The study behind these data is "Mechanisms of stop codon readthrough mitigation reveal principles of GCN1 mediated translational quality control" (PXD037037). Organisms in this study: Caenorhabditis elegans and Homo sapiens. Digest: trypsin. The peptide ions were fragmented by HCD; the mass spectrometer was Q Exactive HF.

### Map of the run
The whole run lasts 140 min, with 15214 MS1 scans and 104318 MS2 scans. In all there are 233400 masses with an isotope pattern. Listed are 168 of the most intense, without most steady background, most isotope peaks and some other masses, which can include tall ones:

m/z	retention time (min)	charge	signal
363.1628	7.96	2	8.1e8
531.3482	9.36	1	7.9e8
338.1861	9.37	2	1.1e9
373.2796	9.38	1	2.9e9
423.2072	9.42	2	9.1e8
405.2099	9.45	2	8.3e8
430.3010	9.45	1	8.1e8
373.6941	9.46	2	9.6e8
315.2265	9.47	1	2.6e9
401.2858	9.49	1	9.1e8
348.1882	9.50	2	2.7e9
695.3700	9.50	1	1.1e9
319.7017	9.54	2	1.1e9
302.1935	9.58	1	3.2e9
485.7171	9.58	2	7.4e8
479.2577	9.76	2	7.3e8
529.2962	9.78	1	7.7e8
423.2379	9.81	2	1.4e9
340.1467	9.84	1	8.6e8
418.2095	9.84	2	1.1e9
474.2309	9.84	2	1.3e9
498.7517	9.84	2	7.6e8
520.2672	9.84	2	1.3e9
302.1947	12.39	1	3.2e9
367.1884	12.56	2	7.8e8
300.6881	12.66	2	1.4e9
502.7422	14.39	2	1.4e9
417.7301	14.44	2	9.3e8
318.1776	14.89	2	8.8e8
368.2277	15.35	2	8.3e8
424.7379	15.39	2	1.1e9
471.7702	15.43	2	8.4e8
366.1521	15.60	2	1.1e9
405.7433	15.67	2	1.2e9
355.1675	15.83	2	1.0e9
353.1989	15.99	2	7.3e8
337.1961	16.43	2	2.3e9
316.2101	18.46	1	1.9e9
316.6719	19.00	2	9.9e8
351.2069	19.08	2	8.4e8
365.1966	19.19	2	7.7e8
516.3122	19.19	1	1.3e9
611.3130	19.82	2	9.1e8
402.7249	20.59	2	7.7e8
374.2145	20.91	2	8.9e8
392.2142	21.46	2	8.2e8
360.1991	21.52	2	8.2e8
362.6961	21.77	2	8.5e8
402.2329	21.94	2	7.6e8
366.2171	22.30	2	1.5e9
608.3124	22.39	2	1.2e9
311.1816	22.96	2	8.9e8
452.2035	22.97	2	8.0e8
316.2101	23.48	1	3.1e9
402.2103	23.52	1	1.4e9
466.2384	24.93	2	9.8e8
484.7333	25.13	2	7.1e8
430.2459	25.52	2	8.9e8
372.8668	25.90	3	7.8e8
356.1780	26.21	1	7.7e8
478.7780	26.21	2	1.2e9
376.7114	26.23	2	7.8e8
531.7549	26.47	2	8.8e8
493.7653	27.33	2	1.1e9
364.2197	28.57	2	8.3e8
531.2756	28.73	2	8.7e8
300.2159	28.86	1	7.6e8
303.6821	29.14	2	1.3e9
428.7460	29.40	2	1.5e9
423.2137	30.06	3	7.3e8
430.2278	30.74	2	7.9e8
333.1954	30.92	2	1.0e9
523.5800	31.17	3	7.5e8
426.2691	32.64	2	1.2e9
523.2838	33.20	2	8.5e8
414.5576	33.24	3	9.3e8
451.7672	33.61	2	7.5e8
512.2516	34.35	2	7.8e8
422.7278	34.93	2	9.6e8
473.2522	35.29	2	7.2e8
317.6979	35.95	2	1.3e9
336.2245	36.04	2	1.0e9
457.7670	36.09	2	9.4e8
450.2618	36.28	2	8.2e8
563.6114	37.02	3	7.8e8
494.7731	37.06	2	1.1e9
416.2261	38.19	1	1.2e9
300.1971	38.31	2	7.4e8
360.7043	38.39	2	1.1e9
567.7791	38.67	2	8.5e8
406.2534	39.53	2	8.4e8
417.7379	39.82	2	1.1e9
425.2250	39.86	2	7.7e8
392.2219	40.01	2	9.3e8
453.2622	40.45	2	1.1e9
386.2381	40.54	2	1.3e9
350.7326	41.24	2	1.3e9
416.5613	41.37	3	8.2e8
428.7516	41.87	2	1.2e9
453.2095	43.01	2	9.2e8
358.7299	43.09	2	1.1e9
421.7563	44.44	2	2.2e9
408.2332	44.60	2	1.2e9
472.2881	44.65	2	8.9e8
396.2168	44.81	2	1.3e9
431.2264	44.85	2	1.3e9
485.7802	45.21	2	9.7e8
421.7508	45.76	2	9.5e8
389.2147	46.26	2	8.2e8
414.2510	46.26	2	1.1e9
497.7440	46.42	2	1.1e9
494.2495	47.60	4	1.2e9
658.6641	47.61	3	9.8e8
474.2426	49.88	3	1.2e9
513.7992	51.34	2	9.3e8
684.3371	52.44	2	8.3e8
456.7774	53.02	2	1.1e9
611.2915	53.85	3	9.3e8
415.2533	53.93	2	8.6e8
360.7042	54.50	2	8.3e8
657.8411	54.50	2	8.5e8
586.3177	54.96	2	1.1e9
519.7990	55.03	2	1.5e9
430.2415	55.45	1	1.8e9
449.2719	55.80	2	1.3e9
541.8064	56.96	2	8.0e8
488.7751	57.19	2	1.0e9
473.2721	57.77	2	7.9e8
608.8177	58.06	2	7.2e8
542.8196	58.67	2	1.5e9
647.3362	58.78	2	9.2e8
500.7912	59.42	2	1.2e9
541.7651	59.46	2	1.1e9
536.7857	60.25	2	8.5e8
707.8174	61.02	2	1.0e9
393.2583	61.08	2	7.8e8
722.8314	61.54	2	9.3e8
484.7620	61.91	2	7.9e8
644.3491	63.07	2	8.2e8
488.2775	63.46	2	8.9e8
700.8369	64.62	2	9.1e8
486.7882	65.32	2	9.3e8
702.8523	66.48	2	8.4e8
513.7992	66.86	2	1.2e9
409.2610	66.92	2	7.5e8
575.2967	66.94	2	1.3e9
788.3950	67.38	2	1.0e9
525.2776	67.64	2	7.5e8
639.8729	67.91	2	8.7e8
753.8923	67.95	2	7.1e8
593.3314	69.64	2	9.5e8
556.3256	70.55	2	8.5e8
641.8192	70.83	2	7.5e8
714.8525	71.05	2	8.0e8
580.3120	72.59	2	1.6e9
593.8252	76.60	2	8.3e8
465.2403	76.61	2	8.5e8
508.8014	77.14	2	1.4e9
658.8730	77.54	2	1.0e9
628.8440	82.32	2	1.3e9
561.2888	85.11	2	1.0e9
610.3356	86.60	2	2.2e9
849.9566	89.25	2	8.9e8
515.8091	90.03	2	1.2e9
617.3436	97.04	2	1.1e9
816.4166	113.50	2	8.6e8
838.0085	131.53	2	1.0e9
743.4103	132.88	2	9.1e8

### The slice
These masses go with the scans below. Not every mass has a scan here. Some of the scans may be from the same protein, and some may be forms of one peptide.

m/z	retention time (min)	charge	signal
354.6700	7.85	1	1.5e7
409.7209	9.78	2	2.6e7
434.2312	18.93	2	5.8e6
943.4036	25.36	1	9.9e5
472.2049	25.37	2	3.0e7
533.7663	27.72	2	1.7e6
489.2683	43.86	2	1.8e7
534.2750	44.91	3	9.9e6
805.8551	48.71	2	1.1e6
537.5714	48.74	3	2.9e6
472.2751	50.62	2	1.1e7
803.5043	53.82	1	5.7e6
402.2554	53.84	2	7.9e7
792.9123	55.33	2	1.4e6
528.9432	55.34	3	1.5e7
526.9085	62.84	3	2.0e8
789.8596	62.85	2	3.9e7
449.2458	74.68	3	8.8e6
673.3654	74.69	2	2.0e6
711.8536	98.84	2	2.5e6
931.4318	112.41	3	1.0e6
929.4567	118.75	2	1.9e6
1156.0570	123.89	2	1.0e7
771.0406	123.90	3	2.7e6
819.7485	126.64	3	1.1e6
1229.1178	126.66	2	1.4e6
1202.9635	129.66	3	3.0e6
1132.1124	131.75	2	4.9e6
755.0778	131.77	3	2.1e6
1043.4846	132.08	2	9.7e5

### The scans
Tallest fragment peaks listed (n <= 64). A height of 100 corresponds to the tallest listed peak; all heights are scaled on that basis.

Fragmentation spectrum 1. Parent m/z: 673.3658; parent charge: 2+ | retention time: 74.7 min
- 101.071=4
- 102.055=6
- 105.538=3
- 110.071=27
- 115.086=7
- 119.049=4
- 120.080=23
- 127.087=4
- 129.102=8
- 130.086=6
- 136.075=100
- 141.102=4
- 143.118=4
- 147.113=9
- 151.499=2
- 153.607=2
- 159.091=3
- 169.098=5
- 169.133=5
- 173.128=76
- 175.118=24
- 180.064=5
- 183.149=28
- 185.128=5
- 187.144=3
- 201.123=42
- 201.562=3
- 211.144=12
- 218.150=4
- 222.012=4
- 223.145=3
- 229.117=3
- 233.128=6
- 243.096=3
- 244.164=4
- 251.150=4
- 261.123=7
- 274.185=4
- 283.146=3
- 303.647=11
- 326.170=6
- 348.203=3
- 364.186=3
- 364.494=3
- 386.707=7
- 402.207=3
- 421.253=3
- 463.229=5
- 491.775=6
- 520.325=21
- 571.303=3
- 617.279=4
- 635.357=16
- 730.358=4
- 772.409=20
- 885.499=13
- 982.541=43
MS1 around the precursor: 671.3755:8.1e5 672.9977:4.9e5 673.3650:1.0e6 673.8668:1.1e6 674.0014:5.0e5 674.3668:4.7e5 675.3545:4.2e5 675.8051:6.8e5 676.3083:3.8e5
Proposed sequence: SIYPLHDVFVR
Posterior probability: 99%
Other candidates: -
Peak identities: H immonium at 110.071, F immonium at 120.080, Y immonium at 136.075, a2 at 173.128, y1 at 175.118, internal PL-CO at 183.149, b2 at 201.123, internal PL at 211.144, internal YP-CO at 233.128, internal LH at 251.150, internal YP at 261.123, y2 at 274.185, internal PLH at 348.203, b3 at 364.186, y6²⁺ at 386.707, y3 at 421.253, internal PLHD at 463.229, y8²⁺ at 491.775, y4 at 520.325, y5 at 635.357, y6 at 772.409, y7 at 885.499, y8 at 982.541

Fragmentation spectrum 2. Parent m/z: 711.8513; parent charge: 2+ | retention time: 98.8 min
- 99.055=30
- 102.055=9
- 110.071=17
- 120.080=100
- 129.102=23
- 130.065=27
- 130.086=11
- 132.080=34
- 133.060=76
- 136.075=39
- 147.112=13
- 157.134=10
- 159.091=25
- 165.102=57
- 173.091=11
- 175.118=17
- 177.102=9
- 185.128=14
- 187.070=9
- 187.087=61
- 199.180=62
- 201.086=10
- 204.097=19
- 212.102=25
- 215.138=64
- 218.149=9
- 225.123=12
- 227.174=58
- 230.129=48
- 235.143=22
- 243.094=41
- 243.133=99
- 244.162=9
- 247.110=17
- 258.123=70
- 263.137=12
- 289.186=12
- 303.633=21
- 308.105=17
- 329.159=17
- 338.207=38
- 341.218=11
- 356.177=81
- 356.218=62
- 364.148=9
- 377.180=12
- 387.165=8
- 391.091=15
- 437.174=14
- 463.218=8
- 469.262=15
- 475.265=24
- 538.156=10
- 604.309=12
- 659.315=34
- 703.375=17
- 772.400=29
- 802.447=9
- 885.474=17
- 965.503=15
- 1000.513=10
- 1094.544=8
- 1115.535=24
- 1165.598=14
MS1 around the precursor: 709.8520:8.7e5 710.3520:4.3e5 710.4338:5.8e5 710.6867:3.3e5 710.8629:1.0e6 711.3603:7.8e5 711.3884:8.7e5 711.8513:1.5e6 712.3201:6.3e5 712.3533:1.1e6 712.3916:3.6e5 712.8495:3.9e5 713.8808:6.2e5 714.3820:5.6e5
Proposed sequence: AWAEYVVEWAAK
Posterior probability: 99%
Other candidates: -
Peak identities: E immonium at 102.055, y1-H2O at 129.102, y1-NH3 at 130.086, Y immonium at 136.075, y1 at 147.112, W immonium at 159.091, y2 at 218.149, a2 at 230.129, b2 at 258.123, y3 at 289.186, b3 at 329.159, y4 at 475.265, y5 at 604.309, y6 at 703.375, y7 at 802.447, y8 at 965.503, y9 at 1094.544, y10 at 1165.598
Probably mixed in: FC(cam)DDILSSYFR, charge 2, m/z 711.82; its peaks: y1 at 175.118, b2 at 308.105, b4 at 538.156, y5 at 659.315, y6 at 772.400, y7 at 885.474, y8 at 1000.513, y9 at 1115.535

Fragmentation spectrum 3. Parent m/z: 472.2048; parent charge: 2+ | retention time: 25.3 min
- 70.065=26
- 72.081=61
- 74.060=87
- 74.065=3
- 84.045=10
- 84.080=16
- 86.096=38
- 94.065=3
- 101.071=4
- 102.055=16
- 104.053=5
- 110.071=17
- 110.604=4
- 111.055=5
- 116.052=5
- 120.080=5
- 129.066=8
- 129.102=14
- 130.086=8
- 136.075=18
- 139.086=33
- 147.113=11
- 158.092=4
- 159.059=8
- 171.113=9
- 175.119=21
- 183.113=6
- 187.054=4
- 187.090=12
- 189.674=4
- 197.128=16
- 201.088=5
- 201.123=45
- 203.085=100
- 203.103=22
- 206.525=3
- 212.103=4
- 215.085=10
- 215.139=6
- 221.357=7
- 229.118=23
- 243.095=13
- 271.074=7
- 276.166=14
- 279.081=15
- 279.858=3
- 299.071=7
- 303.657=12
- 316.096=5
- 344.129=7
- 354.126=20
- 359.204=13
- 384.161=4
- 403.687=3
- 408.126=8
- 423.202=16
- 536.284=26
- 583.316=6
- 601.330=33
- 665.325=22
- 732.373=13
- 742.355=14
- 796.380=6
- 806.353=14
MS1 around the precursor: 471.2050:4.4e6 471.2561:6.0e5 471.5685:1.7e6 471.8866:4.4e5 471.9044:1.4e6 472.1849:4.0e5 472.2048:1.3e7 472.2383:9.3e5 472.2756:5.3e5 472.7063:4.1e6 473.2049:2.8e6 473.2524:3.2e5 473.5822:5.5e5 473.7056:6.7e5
Proposed sequence: M(ox)MEIM(ox)TR
Posterior probability: 95%
Other candidates: MM(ox)EIM(ox)TR (prob. 5%)
Localization is not certain.
Peak identities for the leading candidate: T immonium at 74.060, E-H2O immonium at 84.045, L/I immonium at 86.096, E immonium at 102.055, M immonium at 104.053, y1-NH3 at 158.092, y1 at 175.119, b2-CH4SO at 215.085, y2 at 276.166, b2 at 279.081, b3-CH4SO at 344.129, y3-CH4SO at 359.204, b3 at 408.126, y3 at 423.202, y4 at 536.284, y5-CH4SO at 601.330, y5 at 665.325, y6-CH4SO at 732.373, y6 at 796.380

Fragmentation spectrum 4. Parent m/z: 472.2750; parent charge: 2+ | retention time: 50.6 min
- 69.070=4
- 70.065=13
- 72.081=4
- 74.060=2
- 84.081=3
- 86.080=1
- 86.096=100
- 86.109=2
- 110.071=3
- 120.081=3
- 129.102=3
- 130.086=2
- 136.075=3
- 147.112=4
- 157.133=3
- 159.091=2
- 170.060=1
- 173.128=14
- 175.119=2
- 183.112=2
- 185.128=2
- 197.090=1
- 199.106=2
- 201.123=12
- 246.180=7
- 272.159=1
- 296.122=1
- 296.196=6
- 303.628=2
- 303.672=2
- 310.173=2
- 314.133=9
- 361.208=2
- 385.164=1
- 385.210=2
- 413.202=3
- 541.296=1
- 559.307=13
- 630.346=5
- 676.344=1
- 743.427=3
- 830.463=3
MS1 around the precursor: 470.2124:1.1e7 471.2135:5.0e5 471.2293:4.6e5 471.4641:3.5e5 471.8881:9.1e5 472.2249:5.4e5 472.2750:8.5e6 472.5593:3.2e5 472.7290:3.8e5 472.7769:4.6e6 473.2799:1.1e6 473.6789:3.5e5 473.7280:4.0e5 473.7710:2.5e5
Proposed sequence: ISLAPTDVK
Posterior probability: 99%
Other candidates: -
Peak identities: P immonium at 70.065, V immonium at 72.081, T immonium at 74.060, K-NH3 immonium at 84.081, L/I immonium at 86.096, y1-H2O at 129.102, y1-NH3 at 130.086, y1 at 147.112, internal LA-CO at 157.133, a2 at 173.128, b2-H2O at 183.112, internal LA at 185.128, internal PT at 199.106, b2 at 201.123, y2 at 246.180, internal SLA at 272.159, internal PTD-H2O at 296.122, b3-H2O at 296.196, internal PTD at 314.133, y3 at 361.208, internal PTDV at 413.202, y5-H2O at 541.296, y5 at 559.307, y6 at 630.346, y7 at 743.427, y8 at 830.463

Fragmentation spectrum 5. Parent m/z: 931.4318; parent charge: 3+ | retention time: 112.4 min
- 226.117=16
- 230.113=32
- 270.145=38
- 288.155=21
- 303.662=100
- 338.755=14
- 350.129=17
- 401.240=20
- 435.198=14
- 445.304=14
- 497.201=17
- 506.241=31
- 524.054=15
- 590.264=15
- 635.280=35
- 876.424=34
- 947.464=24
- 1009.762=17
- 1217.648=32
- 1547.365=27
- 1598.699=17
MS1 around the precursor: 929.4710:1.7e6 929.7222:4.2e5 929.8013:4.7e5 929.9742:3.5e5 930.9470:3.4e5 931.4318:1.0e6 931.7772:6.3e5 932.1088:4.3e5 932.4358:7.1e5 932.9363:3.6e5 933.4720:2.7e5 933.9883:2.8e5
Proposed sequence: unidentified

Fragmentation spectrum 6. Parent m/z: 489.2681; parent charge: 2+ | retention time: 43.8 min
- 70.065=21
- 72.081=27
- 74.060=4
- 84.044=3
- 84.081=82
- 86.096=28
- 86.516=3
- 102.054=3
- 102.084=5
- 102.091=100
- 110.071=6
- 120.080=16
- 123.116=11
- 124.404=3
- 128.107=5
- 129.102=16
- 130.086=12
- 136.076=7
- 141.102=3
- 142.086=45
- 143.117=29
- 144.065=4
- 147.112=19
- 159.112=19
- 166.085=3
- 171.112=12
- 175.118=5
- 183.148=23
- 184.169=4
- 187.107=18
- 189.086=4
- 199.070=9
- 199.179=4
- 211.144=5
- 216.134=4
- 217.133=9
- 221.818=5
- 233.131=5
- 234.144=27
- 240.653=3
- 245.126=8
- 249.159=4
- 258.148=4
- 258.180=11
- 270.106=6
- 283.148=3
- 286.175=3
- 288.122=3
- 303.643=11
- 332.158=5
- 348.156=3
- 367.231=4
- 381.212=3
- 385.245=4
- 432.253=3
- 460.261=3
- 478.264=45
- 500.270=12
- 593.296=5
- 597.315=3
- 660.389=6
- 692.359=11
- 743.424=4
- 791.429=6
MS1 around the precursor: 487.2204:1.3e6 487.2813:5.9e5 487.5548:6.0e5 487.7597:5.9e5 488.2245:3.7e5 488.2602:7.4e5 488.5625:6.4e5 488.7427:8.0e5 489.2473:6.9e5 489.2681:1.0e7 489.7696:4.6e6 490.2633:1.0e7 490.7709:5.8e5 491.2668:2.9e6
Proposed sequence: K(cm)VVDPFSK
Posterior probability: 75%
Other candidates: none of these (prob. 25%)
Peak identities: P immonium at 70.065, V immonium at 72.081, K-NH3 immonium at 84.081, F immonium at 120.080, y1-H2O at 129.102, y1-NH3 at 130.086, y1 at 147.112, a1 at 159.112, y2-H2O at 216.134, y2 at 234.144, a2 at 258.180, b2 at 286.175, internal PFS at 332.158, b3-H2O at 367.231, y3 at 381.212, b3 at 385.245, y4 at 478.264, b4 at 500.270, y5 at 593.296, y6 at 692.359, y7 at 791.429

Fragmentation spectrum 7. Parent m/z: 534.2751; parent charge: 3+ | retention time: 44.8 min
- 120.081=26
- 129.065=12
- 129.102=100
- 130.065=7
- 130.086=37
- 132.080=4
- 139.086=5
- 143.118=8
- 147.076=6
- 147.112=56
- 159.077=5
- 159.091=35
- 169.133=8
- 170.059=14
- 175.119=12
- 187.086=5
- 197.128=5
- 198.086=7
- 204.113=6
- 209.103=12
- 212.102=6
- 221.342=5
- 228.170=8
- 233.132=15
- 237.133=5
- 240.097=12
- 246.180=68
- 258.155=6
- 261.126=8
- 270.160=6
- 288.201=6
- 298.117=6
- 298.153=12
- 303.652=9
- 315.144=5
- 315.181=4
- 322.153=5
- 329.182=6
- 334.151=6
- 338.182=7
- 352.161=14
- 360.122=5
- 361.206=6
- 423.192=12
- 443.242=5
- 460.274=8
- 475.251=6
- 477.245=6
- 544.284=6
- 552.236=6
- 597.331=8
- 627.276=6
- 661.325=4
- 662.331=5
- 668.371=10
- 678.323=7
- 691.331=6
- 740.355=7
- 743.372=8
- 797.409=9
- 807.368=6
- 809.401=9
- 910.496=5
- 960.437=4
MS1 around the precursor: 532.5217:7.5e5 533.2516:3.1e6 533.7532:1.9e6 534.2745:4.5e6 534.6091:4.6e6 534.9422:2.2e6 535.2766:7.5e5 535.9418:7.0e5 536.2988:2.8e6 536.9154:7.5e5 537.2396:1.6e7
Proposed sequence: KWQTM(ox)IEAHVDVK
Posterior probability: 98%
Other candidates: -
Peak identities: y1-H2O at 129.102, y1-NH3 at 130.086, y1 at 147.112, W immonium at 159.091, y2-H2O at 228.170, y2 at 246.180, b2-NH3 at 298.153, b2 at 315.181, internal HVD at 352.161, y3 at 361.206, b3 at 443.242, y4 at 460.274, b4 at 544.284, y5 at 597.331, y6 at 668.371, b11²⁺ at 678.323, b5 at 691.331, y7 at 797.409, y8 at 910.496

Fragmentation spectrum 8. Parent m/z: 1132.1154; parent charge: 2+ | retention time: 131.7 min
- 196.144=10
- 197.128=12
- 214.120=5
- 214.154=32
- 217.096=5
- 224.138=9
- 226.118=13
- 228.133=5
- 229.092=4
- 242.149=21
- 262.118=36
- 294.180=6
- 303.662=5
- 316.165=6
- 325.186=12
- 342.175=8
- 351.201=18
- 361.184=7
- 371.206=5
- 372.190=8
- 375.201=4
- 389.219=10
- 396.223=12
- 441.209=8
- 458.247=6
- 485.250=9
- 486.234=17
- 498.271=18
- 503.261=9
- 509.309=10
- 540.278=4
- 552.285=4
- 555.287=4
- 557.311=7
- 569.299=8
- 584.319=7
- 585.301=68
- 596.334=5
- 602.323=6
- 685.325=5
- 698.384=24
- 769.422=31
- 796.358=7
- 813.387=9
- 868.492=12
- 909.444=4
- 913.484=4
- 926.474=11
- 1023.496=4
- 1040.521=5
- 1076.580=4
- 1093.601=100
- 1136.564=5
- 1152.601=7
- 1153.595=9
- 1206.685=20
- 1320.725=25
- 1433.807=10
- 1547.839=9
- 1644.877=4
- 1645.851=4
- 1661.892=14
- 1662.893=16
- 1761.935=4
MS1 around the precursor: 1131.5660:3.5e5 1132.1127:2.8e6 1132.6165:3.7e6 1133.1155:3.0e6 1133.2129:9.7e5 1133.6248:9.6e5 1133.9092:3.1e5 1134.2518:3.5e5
Proposed sequence: QIFNVNNLNLPQVALSFGFK
Posterior probability: 99%
Other candidates: -
Peak identities: internal NV at 214.120, a2 at 214.154, b2-H2O at 224.138, internal PQ at 226.118, internal NL at 228.133, internal NN at 229.092, b2 at 242.149, internal FN at 262.118, y2 at 294.180, internal NLP at 325.186, internal NNL at 342.175, y3 at 351.201, internal FNV at 361.184, b3-H2O at 371.206, b3-NH3 at 372.190, internal IFN at 375.201, b3 at 389.219, internal PQVA at 396.223, b4-H2O at 485.250, b4-NH3 at 486.234, y4 at 498.271, b4 at 503.261, internal PQVAL at 509.309, b5-H2O at 584.319, y5 at 585.301, internal PQVALS at 596.334, b5 at 602.323, y6 at 698.384, y7 at 769.422, b7-NH3 at 813.387, y8 at 868.492, b8-NH3 at 926.474, b9-NH3 at 1040.521, y10-NH3 at 1076.580, y10 at 1093.601, b10-H2O at 1152.601, b10-NH3 at 1153.595, y11 at 1206.685, y12 at 1320.725, y13 at 1433.807, y14 at 1547.839, y15-NH3 at 1644.877, y15 at 1661.892, y15 isotope at 1662.893

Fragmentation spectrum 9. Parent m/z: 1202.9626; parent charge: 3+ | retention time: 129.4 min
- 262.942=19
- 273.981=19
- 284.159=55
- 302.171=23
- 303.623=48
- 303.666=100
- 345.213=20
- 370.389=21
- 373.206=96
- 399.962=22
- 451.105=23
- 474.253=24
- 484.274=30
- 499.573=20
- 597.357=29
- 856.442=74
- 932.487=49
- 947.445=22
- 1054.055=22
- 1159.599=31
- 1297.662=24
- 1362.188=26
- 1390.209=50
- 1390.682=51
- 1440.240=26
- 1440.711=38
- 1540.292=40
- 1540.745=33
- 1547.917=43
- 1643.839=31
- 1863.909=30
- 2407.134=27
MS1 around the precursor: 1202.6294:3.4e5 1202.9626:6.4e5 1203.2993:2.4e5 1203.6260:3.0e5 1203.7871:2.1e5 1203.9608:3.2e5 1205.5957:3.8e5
Proposed sequence: unknown

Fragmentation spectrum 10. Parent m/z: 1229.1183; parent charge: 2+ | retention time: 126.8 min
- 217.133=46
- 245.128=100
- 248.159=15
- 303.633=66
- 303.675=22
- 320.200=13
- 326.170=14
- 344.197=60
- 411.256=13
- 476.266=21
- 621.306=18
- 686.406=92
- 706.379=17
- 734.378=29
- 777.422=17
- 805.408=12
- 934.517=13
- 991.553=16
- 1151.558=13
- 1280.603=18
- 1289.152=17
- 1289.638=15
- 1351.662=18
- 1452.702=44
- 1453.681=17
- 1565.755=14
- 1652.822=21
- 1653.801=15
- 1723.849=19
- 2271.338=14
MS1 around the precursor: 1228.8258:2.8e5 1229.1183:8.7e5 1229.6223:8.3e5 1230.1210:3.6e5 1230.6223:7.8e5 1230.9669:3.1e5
Proposed sequence: PFVYGGLASITAEC(cam)GTFPIDLTK
Posterior probability: 99%
Other candidates: -
Peak identities: a2 at 217.133, b2 at 245.128, y2 at 248.159, internal PID at 326.170, b3 at 344.197, y4 at 476.266, b6 at 621.306, y6 at 686.406, b7 at 734.378, y8 at 934.517, y9 at 991.553, y10 at 1151.558, y11 at 1280.603, y12 at 1351.662, y13 at 1452.702, y15 at 1652.822, y16 at 1723.849

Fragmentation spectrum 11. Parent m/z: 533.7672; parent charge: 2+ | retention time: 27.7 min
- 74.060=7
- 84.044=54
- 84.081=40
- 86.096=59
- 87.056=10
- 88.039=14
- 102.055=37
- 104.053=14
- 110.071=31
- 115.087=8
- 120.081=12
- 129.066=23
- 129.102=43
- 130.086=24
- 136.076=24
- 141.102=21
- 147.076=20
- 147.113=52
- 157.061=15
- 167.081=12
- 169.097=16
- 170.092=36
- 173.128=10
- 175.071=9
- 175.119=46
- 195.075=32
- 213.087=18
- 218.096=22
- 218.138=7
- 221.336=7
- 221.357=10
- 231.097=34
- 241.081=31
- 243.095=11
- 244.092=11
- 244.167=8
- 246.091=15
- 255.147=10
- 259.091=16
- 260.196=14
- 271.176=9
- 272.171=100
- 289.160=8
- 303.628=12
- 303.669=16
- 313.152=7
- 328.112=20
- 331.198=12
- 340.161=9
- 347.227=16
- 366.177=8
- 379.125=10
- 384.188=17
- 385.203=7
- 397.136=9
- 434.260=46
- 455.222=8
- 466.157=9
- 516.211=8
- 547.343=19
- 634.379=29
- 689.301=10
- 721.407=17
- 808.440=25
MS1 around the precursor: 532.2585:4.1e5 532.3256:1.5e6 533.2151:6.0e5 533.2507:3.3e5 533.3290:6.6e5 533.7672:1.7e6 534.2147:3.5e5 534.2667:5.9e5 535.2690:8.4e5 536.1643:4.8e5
Proposed sequence: EESSSISSLK
Posterior probability: 99%
Other candidates: -
Peak identities: E-H2O immonium at 84.044, K-NH3 immonium at 84.081, L/I immonium at 86.096, a1 at 102.055, y1-H2O at 129.102, y1-NH3 at 130.086, y1 at 147.113, a2 at 231.097, b2-H2O at 241.081, b2 at 259.091, y2 at 260.196, b3-H2O at 328.112, y3 at 347.227, y4 at 434.260, y5 at 547.343, y6 at 634.379, y7 at 721.407, y8 at 808.440

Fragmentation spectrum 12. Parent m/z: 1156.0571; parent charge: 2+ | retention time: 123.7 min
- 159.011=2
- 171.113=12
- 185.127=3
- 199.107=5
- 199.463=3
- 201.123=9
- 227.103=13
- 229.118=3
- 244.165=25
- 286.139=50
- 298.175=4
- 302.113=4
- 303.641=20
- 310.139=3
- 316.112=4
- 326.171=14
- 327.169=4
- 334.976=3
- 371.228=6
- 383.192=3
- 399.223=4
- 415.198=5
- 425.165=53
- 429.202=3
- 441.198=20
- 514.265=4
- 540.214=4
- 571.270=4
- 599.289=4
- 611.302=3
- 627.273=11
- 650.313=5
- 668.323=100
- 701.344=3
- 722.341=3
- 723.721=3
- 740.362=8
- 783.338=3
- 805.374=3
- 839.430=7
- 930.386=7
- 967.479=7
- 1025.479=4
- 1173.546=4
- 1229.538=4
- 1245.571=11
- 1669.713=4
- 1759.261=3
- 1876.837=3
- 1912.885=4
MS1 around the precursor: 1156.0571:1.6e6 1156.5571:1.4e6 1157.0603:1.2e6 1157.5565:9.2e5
Proposed sequence: GLDIPEVDWIVQYDPPDDPK
Posterior probability: 99%
Other candidates: -
Peak identities: b2 at 171.113, internal PE-CO at 199.107, internal LD-CO at 201.123, internal PE at 227.103, internal LD at 229.118, y2 at 244.165, b3 at 286.139, internal DW at 302.113, internal DPP at 310.139, internal DIP at 326.171, a4 at 371.228, b4 at 399.223, internal DWI at 415.198, internal DPPD at 425.165, internal PEVD at 441.198, internal VDWI at 514.265, y5 at 571.270, internal PEVDW at 627.273, y6-H2O at 650.313, y6 at 668.323, internal PEVDWI at 740.362, y10 at 1173.546, y16 at 1912.885

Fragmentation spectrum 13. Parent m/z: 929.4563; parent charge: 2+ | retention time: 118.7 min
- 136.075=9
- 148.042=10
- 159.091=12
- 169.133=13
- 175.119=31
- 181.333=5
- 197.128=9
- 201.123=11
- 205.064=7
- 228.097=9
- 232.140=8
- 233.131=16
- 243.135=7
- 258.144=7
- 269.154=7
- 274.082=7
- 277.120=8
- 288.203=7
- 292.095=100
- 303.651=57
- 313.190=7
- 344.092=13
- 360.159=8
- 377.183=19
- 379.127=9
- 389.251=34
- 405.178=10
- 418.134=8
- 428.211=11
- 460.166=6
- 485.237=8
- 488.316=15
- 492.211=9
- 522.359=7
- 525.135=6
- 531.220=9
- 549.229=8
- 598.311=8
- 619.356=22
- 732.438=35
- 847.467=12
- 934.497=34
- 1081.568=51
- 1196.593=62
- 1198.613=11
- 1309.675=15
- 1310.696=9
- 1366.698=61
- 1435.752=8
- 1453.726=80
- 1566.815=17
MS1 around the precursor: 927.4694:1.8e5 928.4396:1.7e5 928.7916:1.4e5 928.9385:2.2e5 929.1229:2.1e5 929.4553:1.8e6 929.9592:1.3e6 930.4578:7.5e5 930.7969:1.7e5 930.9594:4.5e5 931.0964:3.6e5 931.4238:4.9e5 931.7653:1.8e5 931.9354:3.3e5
Proposed sequence: SGM(ox)ISGLDFSDIMVTIR
Posterior probability: 99%
Other candidates: -
Peak identities: y1 at 175.119, internal IS at 201.123, internal GM(ox) at 205.064, b3-CH4SO at 228.097, internal ISG at 258.144, b3-H2O at 274.082, y2 at 288.203, b3 at 292.095, internal DIM at 360.159, a4 at 377.183, y3 at 389.251, b4 at 405.178, b5-CH4SO at 428.211, b6-CH4SO at 485.237, y4 at 488.316, b5 at 492.211, b6-H2O at 531.220, b6 at 549.229, y5 at 619.356, y6 at 732.438, y7 at 847.467, y8 at 934.497, y9 at 1081.568, y10 at 1196.593, y11 at 1309.675, y12 at 1366.698, y13 at 1453.726, y14 at 1566.815

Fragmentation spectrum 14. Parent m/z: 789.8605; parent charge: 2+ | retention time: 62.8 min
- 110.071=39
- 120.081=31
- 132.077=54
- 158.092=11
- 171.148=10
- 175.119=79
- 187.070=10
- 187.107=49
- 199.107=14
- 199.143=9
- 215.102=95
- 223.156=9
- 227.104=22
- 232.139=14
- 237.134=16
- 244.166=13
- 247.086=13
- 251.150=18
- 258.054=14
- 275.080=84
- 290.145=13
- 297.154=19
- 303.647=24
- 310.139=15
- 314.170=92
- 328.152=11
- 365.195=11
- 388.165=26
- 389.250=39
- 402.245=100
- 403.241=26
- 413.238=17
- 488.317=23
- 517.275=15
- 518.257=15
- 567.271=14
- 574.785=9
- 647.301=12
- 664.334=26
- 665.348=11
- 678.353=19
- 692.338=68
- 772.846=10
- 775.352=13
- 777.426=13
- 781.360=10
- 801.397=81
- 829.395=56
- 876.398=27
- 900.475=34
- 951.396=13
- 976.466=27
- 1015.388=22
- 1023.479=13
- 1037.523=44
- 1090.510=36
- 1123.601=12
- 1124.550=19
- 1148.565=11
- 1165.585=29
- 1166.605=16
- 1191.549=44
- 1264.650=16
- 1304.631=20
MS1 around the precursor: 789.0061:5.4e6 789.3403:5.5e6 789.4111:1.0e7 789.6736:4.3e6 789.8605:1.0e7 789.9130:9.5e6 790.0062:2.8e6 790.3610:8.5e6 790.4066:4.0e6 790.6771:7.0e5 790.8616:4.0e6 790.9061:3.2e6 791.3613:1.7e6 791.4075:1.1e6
Proposed sequence: NC(cam)LTNFHGMDLTR
Posterior probability: 99%
Other candidates: -
Peak identities: H immonium at 110.071, F immonium at 120.081, y1-NH3 at 158.092, y1 at 175.119, a2 at 247.086, b2-NH3 at 258.054, b2 at 275.080, b3 at 388.165, y3 at 389.250, y6 at 692.338, y7 at 829.395, y8 at 976.466, y9 at 1090.510, y10 at 1191.549, y11 at 1304.631
Probably mixed in: DVVVQHVHFDGLGR, charge 2, m/z 789.41; its peaks: b2 at 215.102, y2 at 232.139, b3 at 314.170, y4 at 402.245, b4 at 413.238, y5 at 517.275, b6 at 678.353, b7 at 777.426, y7 at 801.397, y9 at 1037.523, y10 at 1165.585, y11 at 1264.650

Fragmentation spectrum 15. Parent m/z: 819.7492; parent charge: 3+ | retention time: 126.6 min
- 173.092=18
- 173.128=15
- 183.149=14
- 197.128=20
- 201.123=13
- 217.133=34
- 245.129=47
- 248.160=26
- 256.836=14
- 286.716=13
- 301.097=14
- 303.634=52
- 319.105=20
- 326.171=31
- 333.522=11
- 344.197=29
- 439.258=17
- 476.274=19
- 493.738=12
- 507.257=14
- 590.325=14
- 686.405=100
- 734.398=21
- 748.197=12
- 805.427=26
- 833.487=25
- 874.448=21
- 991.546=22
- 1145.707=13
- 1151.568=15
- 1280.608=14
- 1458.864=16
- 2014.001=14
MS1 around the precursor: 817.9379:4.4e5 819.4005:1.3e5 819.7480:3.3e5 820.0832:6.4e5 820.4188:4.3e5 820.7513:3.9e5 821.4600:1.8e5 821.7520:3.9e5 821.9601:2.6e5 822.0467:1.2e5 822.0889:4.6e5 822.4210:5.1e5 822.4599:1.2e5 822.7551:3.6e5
The same neutral mass as scan 10, at another charge and at about the same time. Recurring here: that scan's b2, b3, y2, y4, y6, y9, y10 and y11.
Proposed sequence: PFVYGGLASITAEC(cam)GTFPIDLTK
Posterior probability: 99%
Other candidates: -
Peak identities: internal TA at 173.092, internal SI-CO at 173.128, internal SI at 201.123, a2 at 217.133, b2 at 245.129, y2 at 248.160, internal C(cam)GT-H2O at 301.097, internal C(cam)GT at 319.105, internal PID at 326.171, b3 at 344.197, internal PIDL at 439.258, y4 at 476.274, b4 at 507.257, y6 at 686.405, b7 at 734.398, b8 at 805.427, y7 at 833.487, b9-H2O at 874.448, y9 at 991.546, y10 at 1151.568, y11 at 1280.608

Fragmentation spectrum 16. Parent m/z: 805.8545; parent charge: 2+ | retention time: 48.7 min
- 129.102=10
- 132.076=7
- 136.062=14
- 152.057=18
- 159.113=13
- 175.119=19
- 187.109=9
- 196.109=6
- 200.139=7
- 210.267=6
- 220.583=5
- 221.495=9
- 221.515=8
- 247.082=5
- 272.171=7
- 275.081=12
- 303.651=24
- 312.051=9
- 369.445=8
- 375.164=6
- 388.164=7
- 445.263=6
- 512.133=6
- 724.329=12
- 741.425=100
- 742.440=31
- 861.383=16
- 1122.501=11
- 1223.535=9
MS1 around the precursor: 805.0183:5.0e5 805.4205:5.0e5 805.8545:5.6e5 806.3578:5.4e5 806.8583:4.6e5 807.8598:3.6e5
Relative to scan 14, this peptide measures about 31.99 Da heavier. Shared peaks include scan 14's b2, b3 and y1. Moved by the same mass: scan 14's y6 to 724.329, y7 to 861.383, y9 to 1122.501, y10 to 1223.535.
Proposed sequence: NC(cam)LTNFHGM(diox)DLTR
Posterior probability: 85%
Other candidates: none of these (prob. 15%)
Peak identities: y1 at 175.119, a2 at 247.082, b2 at 275.081, b3 at 388.164, y6 at 724.329, y7 at 861.383, y9 at 1122.501, y10 at 1223.535

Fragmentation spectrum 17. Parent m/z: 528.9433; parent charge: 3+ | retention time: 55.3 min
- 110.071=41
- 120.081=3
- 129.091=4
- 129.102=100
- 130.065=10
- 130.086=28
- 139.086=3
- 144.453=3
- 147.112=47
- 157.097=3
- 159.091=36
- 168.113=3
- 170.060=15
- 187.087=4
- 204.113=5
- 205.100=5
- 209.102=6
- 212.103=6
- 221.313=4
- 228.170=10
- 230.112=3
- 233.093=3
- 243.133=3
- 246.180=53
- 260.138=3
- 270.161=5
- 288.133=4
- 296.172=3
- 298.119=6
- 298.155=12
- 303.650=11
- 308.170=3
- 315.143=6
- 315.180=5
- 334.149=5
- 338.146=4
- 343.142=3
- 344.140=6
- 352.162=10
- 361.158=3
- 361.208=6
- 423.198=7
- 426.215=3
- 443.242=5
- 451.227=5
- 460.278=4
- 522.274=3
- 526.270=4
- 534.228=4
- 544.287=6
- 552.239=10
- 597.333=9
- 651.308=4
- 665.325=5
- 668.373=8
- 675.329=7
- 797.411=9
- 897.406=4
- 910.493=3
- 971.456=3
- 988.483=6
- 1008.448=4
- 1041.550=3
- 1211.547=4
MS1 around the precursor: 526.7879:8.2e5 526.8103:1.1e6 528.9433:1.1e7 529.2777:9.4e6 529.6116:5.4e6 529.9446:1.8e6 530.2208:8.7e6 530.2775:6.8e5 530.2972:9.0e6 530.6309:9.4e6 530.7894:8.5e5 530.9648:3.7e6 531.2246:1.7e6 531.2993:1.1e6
Against scan 7, the neutral mass is about 16.00 Da lighter. Shared peaks include scan 7's y1, y2, y3, y4, y5, y6, y7 and y8. Shifted by that mass: that scan's b5 to 675.329.
Proposed sequence: KWQTMIEAHVDVK
Posterior probability: 90%
Other candidates: WKQTMIEAHVDVK (prob. 5%)
Two adjacent residues could be the other way round.
Peak identities for the leading candidate: H immonium at 110.071, y1-H2O at 129.102, y1-NH3 at 130.086, y1 at 147.112, W immonium at 159.091, internal TM-CO at 205.100, internal AH at 209.102, internal QT-H2O at 212.103, y2-H2O at 228.170, internal QT at 230.112, internal TM at 233.093, internal IE at 243.133, y2 at 246.180, b2-NH3 at 298.155, internal AHV at 308.170, internal WQ at 315.143, b2 at 315.180, internal EAH at 338.146, internal HVD at 352.162, y3 at 361.208, internal AHVD at 423.198, b3-NH3 at 426.215, b3 at 443.242, internal IEAH at 451.227, y4 at 460.278, b4-H2O at 526.270, b4 at 544.287, y5 at 597.333, y6 at 668.373, b5 at 675.329, y7 at 797.411, y8 at 910.493, b8-NH3 at 971.456, b8 at 988.483, y9 at 1041.550

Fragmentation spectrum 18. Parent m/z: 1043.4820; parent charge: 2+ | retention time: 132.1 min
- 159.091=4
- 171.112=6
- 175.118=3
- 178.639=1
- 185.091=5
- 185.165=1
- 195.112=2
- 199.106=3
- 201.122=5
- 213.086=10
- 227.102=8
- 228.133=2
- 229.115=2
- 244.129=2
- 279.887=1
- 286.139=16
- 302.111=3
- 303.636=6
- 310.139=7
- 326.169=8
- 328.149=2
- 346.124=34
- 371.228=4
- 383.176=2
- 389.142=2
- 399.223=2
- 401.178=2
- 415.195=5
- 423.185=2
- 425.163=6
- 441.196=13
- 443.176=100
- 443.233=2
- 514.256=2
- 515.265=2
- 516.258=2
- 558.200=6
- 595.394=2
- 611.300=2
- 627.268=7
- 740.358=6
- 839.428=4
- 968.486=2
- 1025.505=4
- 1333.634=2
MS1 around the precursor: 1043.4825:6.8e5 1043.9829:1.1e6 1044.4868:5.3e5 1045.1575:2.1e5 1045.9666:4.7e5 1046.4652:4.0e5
Relative to scan 12, the neutral mass is about 225.15 Da lighter. The peaks in common include scan 12's b2, b3 and b4. Moved by the same mass: scan 12's y5 to 346.124 (y3 here), y6 to 443.176 (y4 here).
Proposed sequence: GLDIPEVDWIVQYDPPDD
Posterior probability: 90%
Other candidates: -
Peak identities: W immonium at 159.091, b2 at 171.112, internal DP-CO at 185.091, internal PP at 195.112, internal PE-CO at 199.106, internal LD-CO at 201.122, internal DP at 213.086, internal PE at 227.102, internal VQ at 228.133, internal LD at 229.115, b3 at 286.139, internal DW at 302.111, internal DPP at 310.139, internal DIP at 326.169, y3 at 346.124, a4 at 371.228, b4 at 399.223, internal VDW at 401.178, internal DWI at 415.195, y4-H2O at 425.163, internal PEVD at 441.196, y4 at 443.176, y5 at 558.200, internal PEVDWI at 740.358, b9 at 1025.505

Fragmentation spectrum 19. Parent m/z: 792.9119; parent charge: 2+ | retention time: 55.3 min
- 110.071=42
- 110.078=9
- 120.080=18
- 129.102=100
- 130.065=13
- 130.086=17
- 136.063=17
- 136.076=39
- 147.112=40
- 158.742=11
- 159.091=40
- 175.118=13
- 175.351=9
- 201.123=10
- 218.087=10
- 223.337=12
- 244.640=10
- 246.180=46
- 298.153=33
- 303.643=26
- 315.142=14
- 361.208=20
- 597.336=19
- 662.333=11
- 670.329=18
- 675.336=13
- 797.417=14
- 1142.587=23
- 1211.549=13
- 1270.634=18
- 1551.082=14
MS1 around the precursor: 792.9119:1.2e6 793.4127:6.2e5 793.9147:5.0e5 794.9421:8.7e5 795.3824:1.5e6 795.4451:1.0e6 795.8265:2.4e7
Same neutral mass as scan 17, in a different charge state and at about the same time. Recurring here: that scan's b5, y1, y2, y3, y5 and y7.
Proposed sequence: KWQTMIEAHVDVK
Posterior probability: 99%
Other candidates: -
Peak identities: H immonium at 110.071, y1-H2O at 129.102, y1-NH3 at 130.086, y1 at 147.112, W immonium at 159.091, y2 at 246.180, b2-NH3 at 298.153, y3 at 361.208, y5 at 597.336, b11²⁺ at 670.329, b5 at 675.336, y7 at 797.417, y10 at 1142.587, y11 at 1270.634

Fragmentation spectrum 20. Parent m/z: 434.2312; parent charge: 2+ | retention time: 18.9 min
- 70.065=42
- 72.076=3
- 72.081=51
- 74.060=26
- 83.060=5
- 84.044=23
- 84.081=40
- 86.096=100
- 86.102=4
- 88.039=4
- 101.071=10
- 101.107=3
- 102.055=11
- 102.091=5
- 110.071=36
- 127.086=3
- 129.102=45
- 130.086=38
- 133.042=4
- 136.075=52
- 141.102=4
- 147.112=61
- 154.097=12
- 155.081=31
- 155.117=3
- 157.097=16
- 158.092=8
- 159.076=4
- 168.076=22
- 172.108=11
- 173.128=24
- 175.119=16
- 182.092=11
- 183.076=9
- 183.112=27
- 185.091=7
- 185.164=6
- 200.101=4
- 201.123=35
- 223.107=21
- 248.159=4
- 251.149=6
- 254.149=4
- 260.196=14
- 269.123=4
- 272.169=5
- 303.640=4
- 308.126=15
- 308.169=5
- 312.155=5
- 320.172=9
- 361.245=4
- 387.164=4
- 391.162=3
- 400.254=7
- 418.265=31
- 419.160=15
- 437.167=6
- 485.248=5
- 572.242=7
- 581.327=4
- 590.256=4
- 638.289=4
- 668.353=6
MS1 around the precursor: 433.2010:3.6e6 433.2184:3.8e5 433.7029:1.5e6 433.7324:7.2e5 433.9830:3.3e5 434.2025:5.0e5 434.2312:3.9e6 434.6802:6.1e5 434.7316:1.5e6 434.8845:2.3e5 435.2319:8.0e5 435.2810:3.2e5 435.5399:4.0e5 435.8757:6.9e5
Proposed sequence: QASYGTIK
Posterior probability: 99%
Other candidates: -
Peak identities: T immonium at 74.060, Q-NH3 immonium at 84.044, K-NH3 immonium at 84.081, L/I immonium at 86.096, a1 at 101.071, K immonium at 101.107, y1-H2O at 129.102, y1-NH3 at 130.086, Y immonium at 136.075, y1 at 147.112, a2 at 172.108, b2-H2O at 182.092, b2-NH3 at 183.076, b2 at 200.101, y4-NH3²⁺ at 201.123, y2 at 260.196, b3-H2O at 269.123, internal SYG at 308.126, y3 at 361.245, y4-H2O at 400.254, y4 at 418.265, y5 at 581.327, b6-H2O at 590.256, y6 at 668.353

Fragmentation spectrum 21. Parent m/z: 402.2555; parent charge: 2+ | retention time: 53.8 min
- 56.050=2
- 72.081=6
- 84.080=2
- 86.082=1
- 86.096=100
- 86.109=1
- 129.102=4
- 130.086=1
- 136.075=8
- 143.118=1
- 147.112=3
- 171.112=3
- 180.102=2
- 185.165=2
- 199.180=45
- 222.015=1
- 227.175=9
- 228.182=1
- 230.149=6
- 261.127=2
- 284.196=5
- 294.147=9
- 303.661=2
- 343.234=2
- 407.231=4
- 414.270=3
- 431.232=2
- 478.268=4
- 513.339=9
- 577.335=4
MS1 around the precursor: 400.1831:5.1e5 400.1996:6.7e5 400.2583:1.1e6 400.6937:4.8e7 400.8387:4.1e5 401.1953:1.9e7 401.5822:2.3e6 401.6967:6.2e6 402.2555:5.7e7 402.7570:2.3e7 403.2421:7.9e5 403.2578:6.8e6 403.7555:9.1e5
Proposed sequence: LIVALM(ox)K
Posterior probability: 99%
Other candidates: -
Peak identities: V immonium at 72.081, K-NH3 immonium at 84.080, L/I immonium at 86.096, y1-H2O at 129.102, y1-NH3 at 130.086, internal VA-CO at 143.118, y1 at 147.112, internal VA at 171.112, a2 at 199.180, b2 at 227.175, y2-CH4SO at 230.149, internal LM(ox) at 261.127, internal IVA at 284.196, y2 at 294.147, y3-CH4SO at 343.234, y3 at 407.231, y4-CH4SO at 414.270, internal VALM(ox) at 431.232, y4 at 478.268, y5-CH4SO at 513.339, y5 at 577.335

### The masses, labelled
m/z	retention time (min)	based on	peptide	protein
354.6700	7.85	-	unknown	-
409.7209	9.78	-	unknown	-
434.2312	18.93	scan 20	QASYGTIK	SLC25A30 (or a close relative)
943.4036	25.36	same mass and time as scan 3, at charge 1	M(ox)MEIM(ox)TR (site uncertain)	RPS3A
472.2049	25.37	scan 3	M(ox)MEIM(ox)TR (site uncertain)	RPS3A
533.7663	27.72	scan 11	EESSSISSLK	TMF1
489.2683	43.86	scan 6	K(cm)VVDPFSK (uncertain)	RPS3A, if the peptide is right
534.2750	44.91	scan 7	KWQTM(ox)IEAHVDVK	RPS3A
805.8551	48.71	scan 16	NC(cam)LTNFHGM(diox)DLTR	RPS3A
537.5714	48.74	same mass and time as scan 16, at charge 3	NC(cam)LTNFHGM(diox)DLTR	RPS3A
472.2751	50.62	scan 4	ISLAPTDVK	ATXN2L
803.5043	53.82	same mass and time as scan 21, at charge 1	LIVALM(ox)K	ANXA5 (or a close relative)
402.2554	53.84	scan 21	LIVALM(ox)K	ANXA5 (or a close relative)
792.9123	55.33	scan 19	KWQTMIEAHVDVK	RPS3A
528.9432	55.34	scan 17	KWQTMIEAHVDVK	RPS3A
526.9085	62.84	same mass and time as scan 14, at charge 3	NC(cam)LTNFHGMDLTR	RPS3A
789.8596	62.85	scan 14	NC(cam)LTNFHGMDLTR	RPS3A
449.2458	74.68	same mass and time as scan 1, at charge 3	SIYPLHDVFVR	RPS3A
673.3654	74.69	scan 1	SIYPLHDVFVR	RPS3A
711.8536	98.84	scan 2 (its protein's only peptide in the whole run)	AWAEYVVEWAAK	SMIM15 (rests on one peptide)
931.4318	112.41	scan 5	unknown	-
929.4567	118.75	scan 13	SGM(ox)ISGLDFSDIMVTIR	SLC25A12
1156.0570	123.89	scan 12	GLDIPEVDWIVQYDPPDDPK	DDX18
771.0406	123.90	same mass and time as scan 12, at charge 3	GLDIPEVDWIVQYDPPDDPK	DDX18
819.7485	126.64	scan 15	PFVYGGLASITAEC(cam)GTFPIDLTK	SLC25A30
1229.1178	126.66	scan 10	PFVYGGLASITAEC(cam)GTFPIDLTK	SLC25A30
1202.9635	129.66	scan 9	unknown	-
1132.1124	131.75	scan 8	QIFNVNNLNLPQVALSFGFK	DDX18
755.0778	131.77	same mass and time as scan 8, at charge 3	QIFNVNNLNLPQVALSFGFK	DDX18
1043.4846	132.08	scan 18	GLDIPEVDWIVQYDPPDD	DDX18

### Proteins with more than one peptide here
- Scans 1, 3, 7, 14, 16, 17 and 19: 4 peptides of Small ribosomal subunit protein eS1 (RPS3A, P61247, Homo sapiens). These scans cover residues 95-107, 116-128, 168-174 and 203-213 of its 264 residues. Scan 6 may belong here too.
- Scans 8, 12 and 18: 3 peptides of ATP-dependent RNA helicase DDX18 (DDX18, Q9NVP1, Homo sapiens). These scans cover residues 488-507 and 597-616 of its 670 residues.
- Scans 10, 15 and 20: 2 peptides of Kidney mitochondrial carrier protein 1 (SLC25A30, Q5SVS4, Homo sapiens). These scans cover residues 8-30 and 79-86 of its 291 residues. 1 of the peptides could also come from a close relative.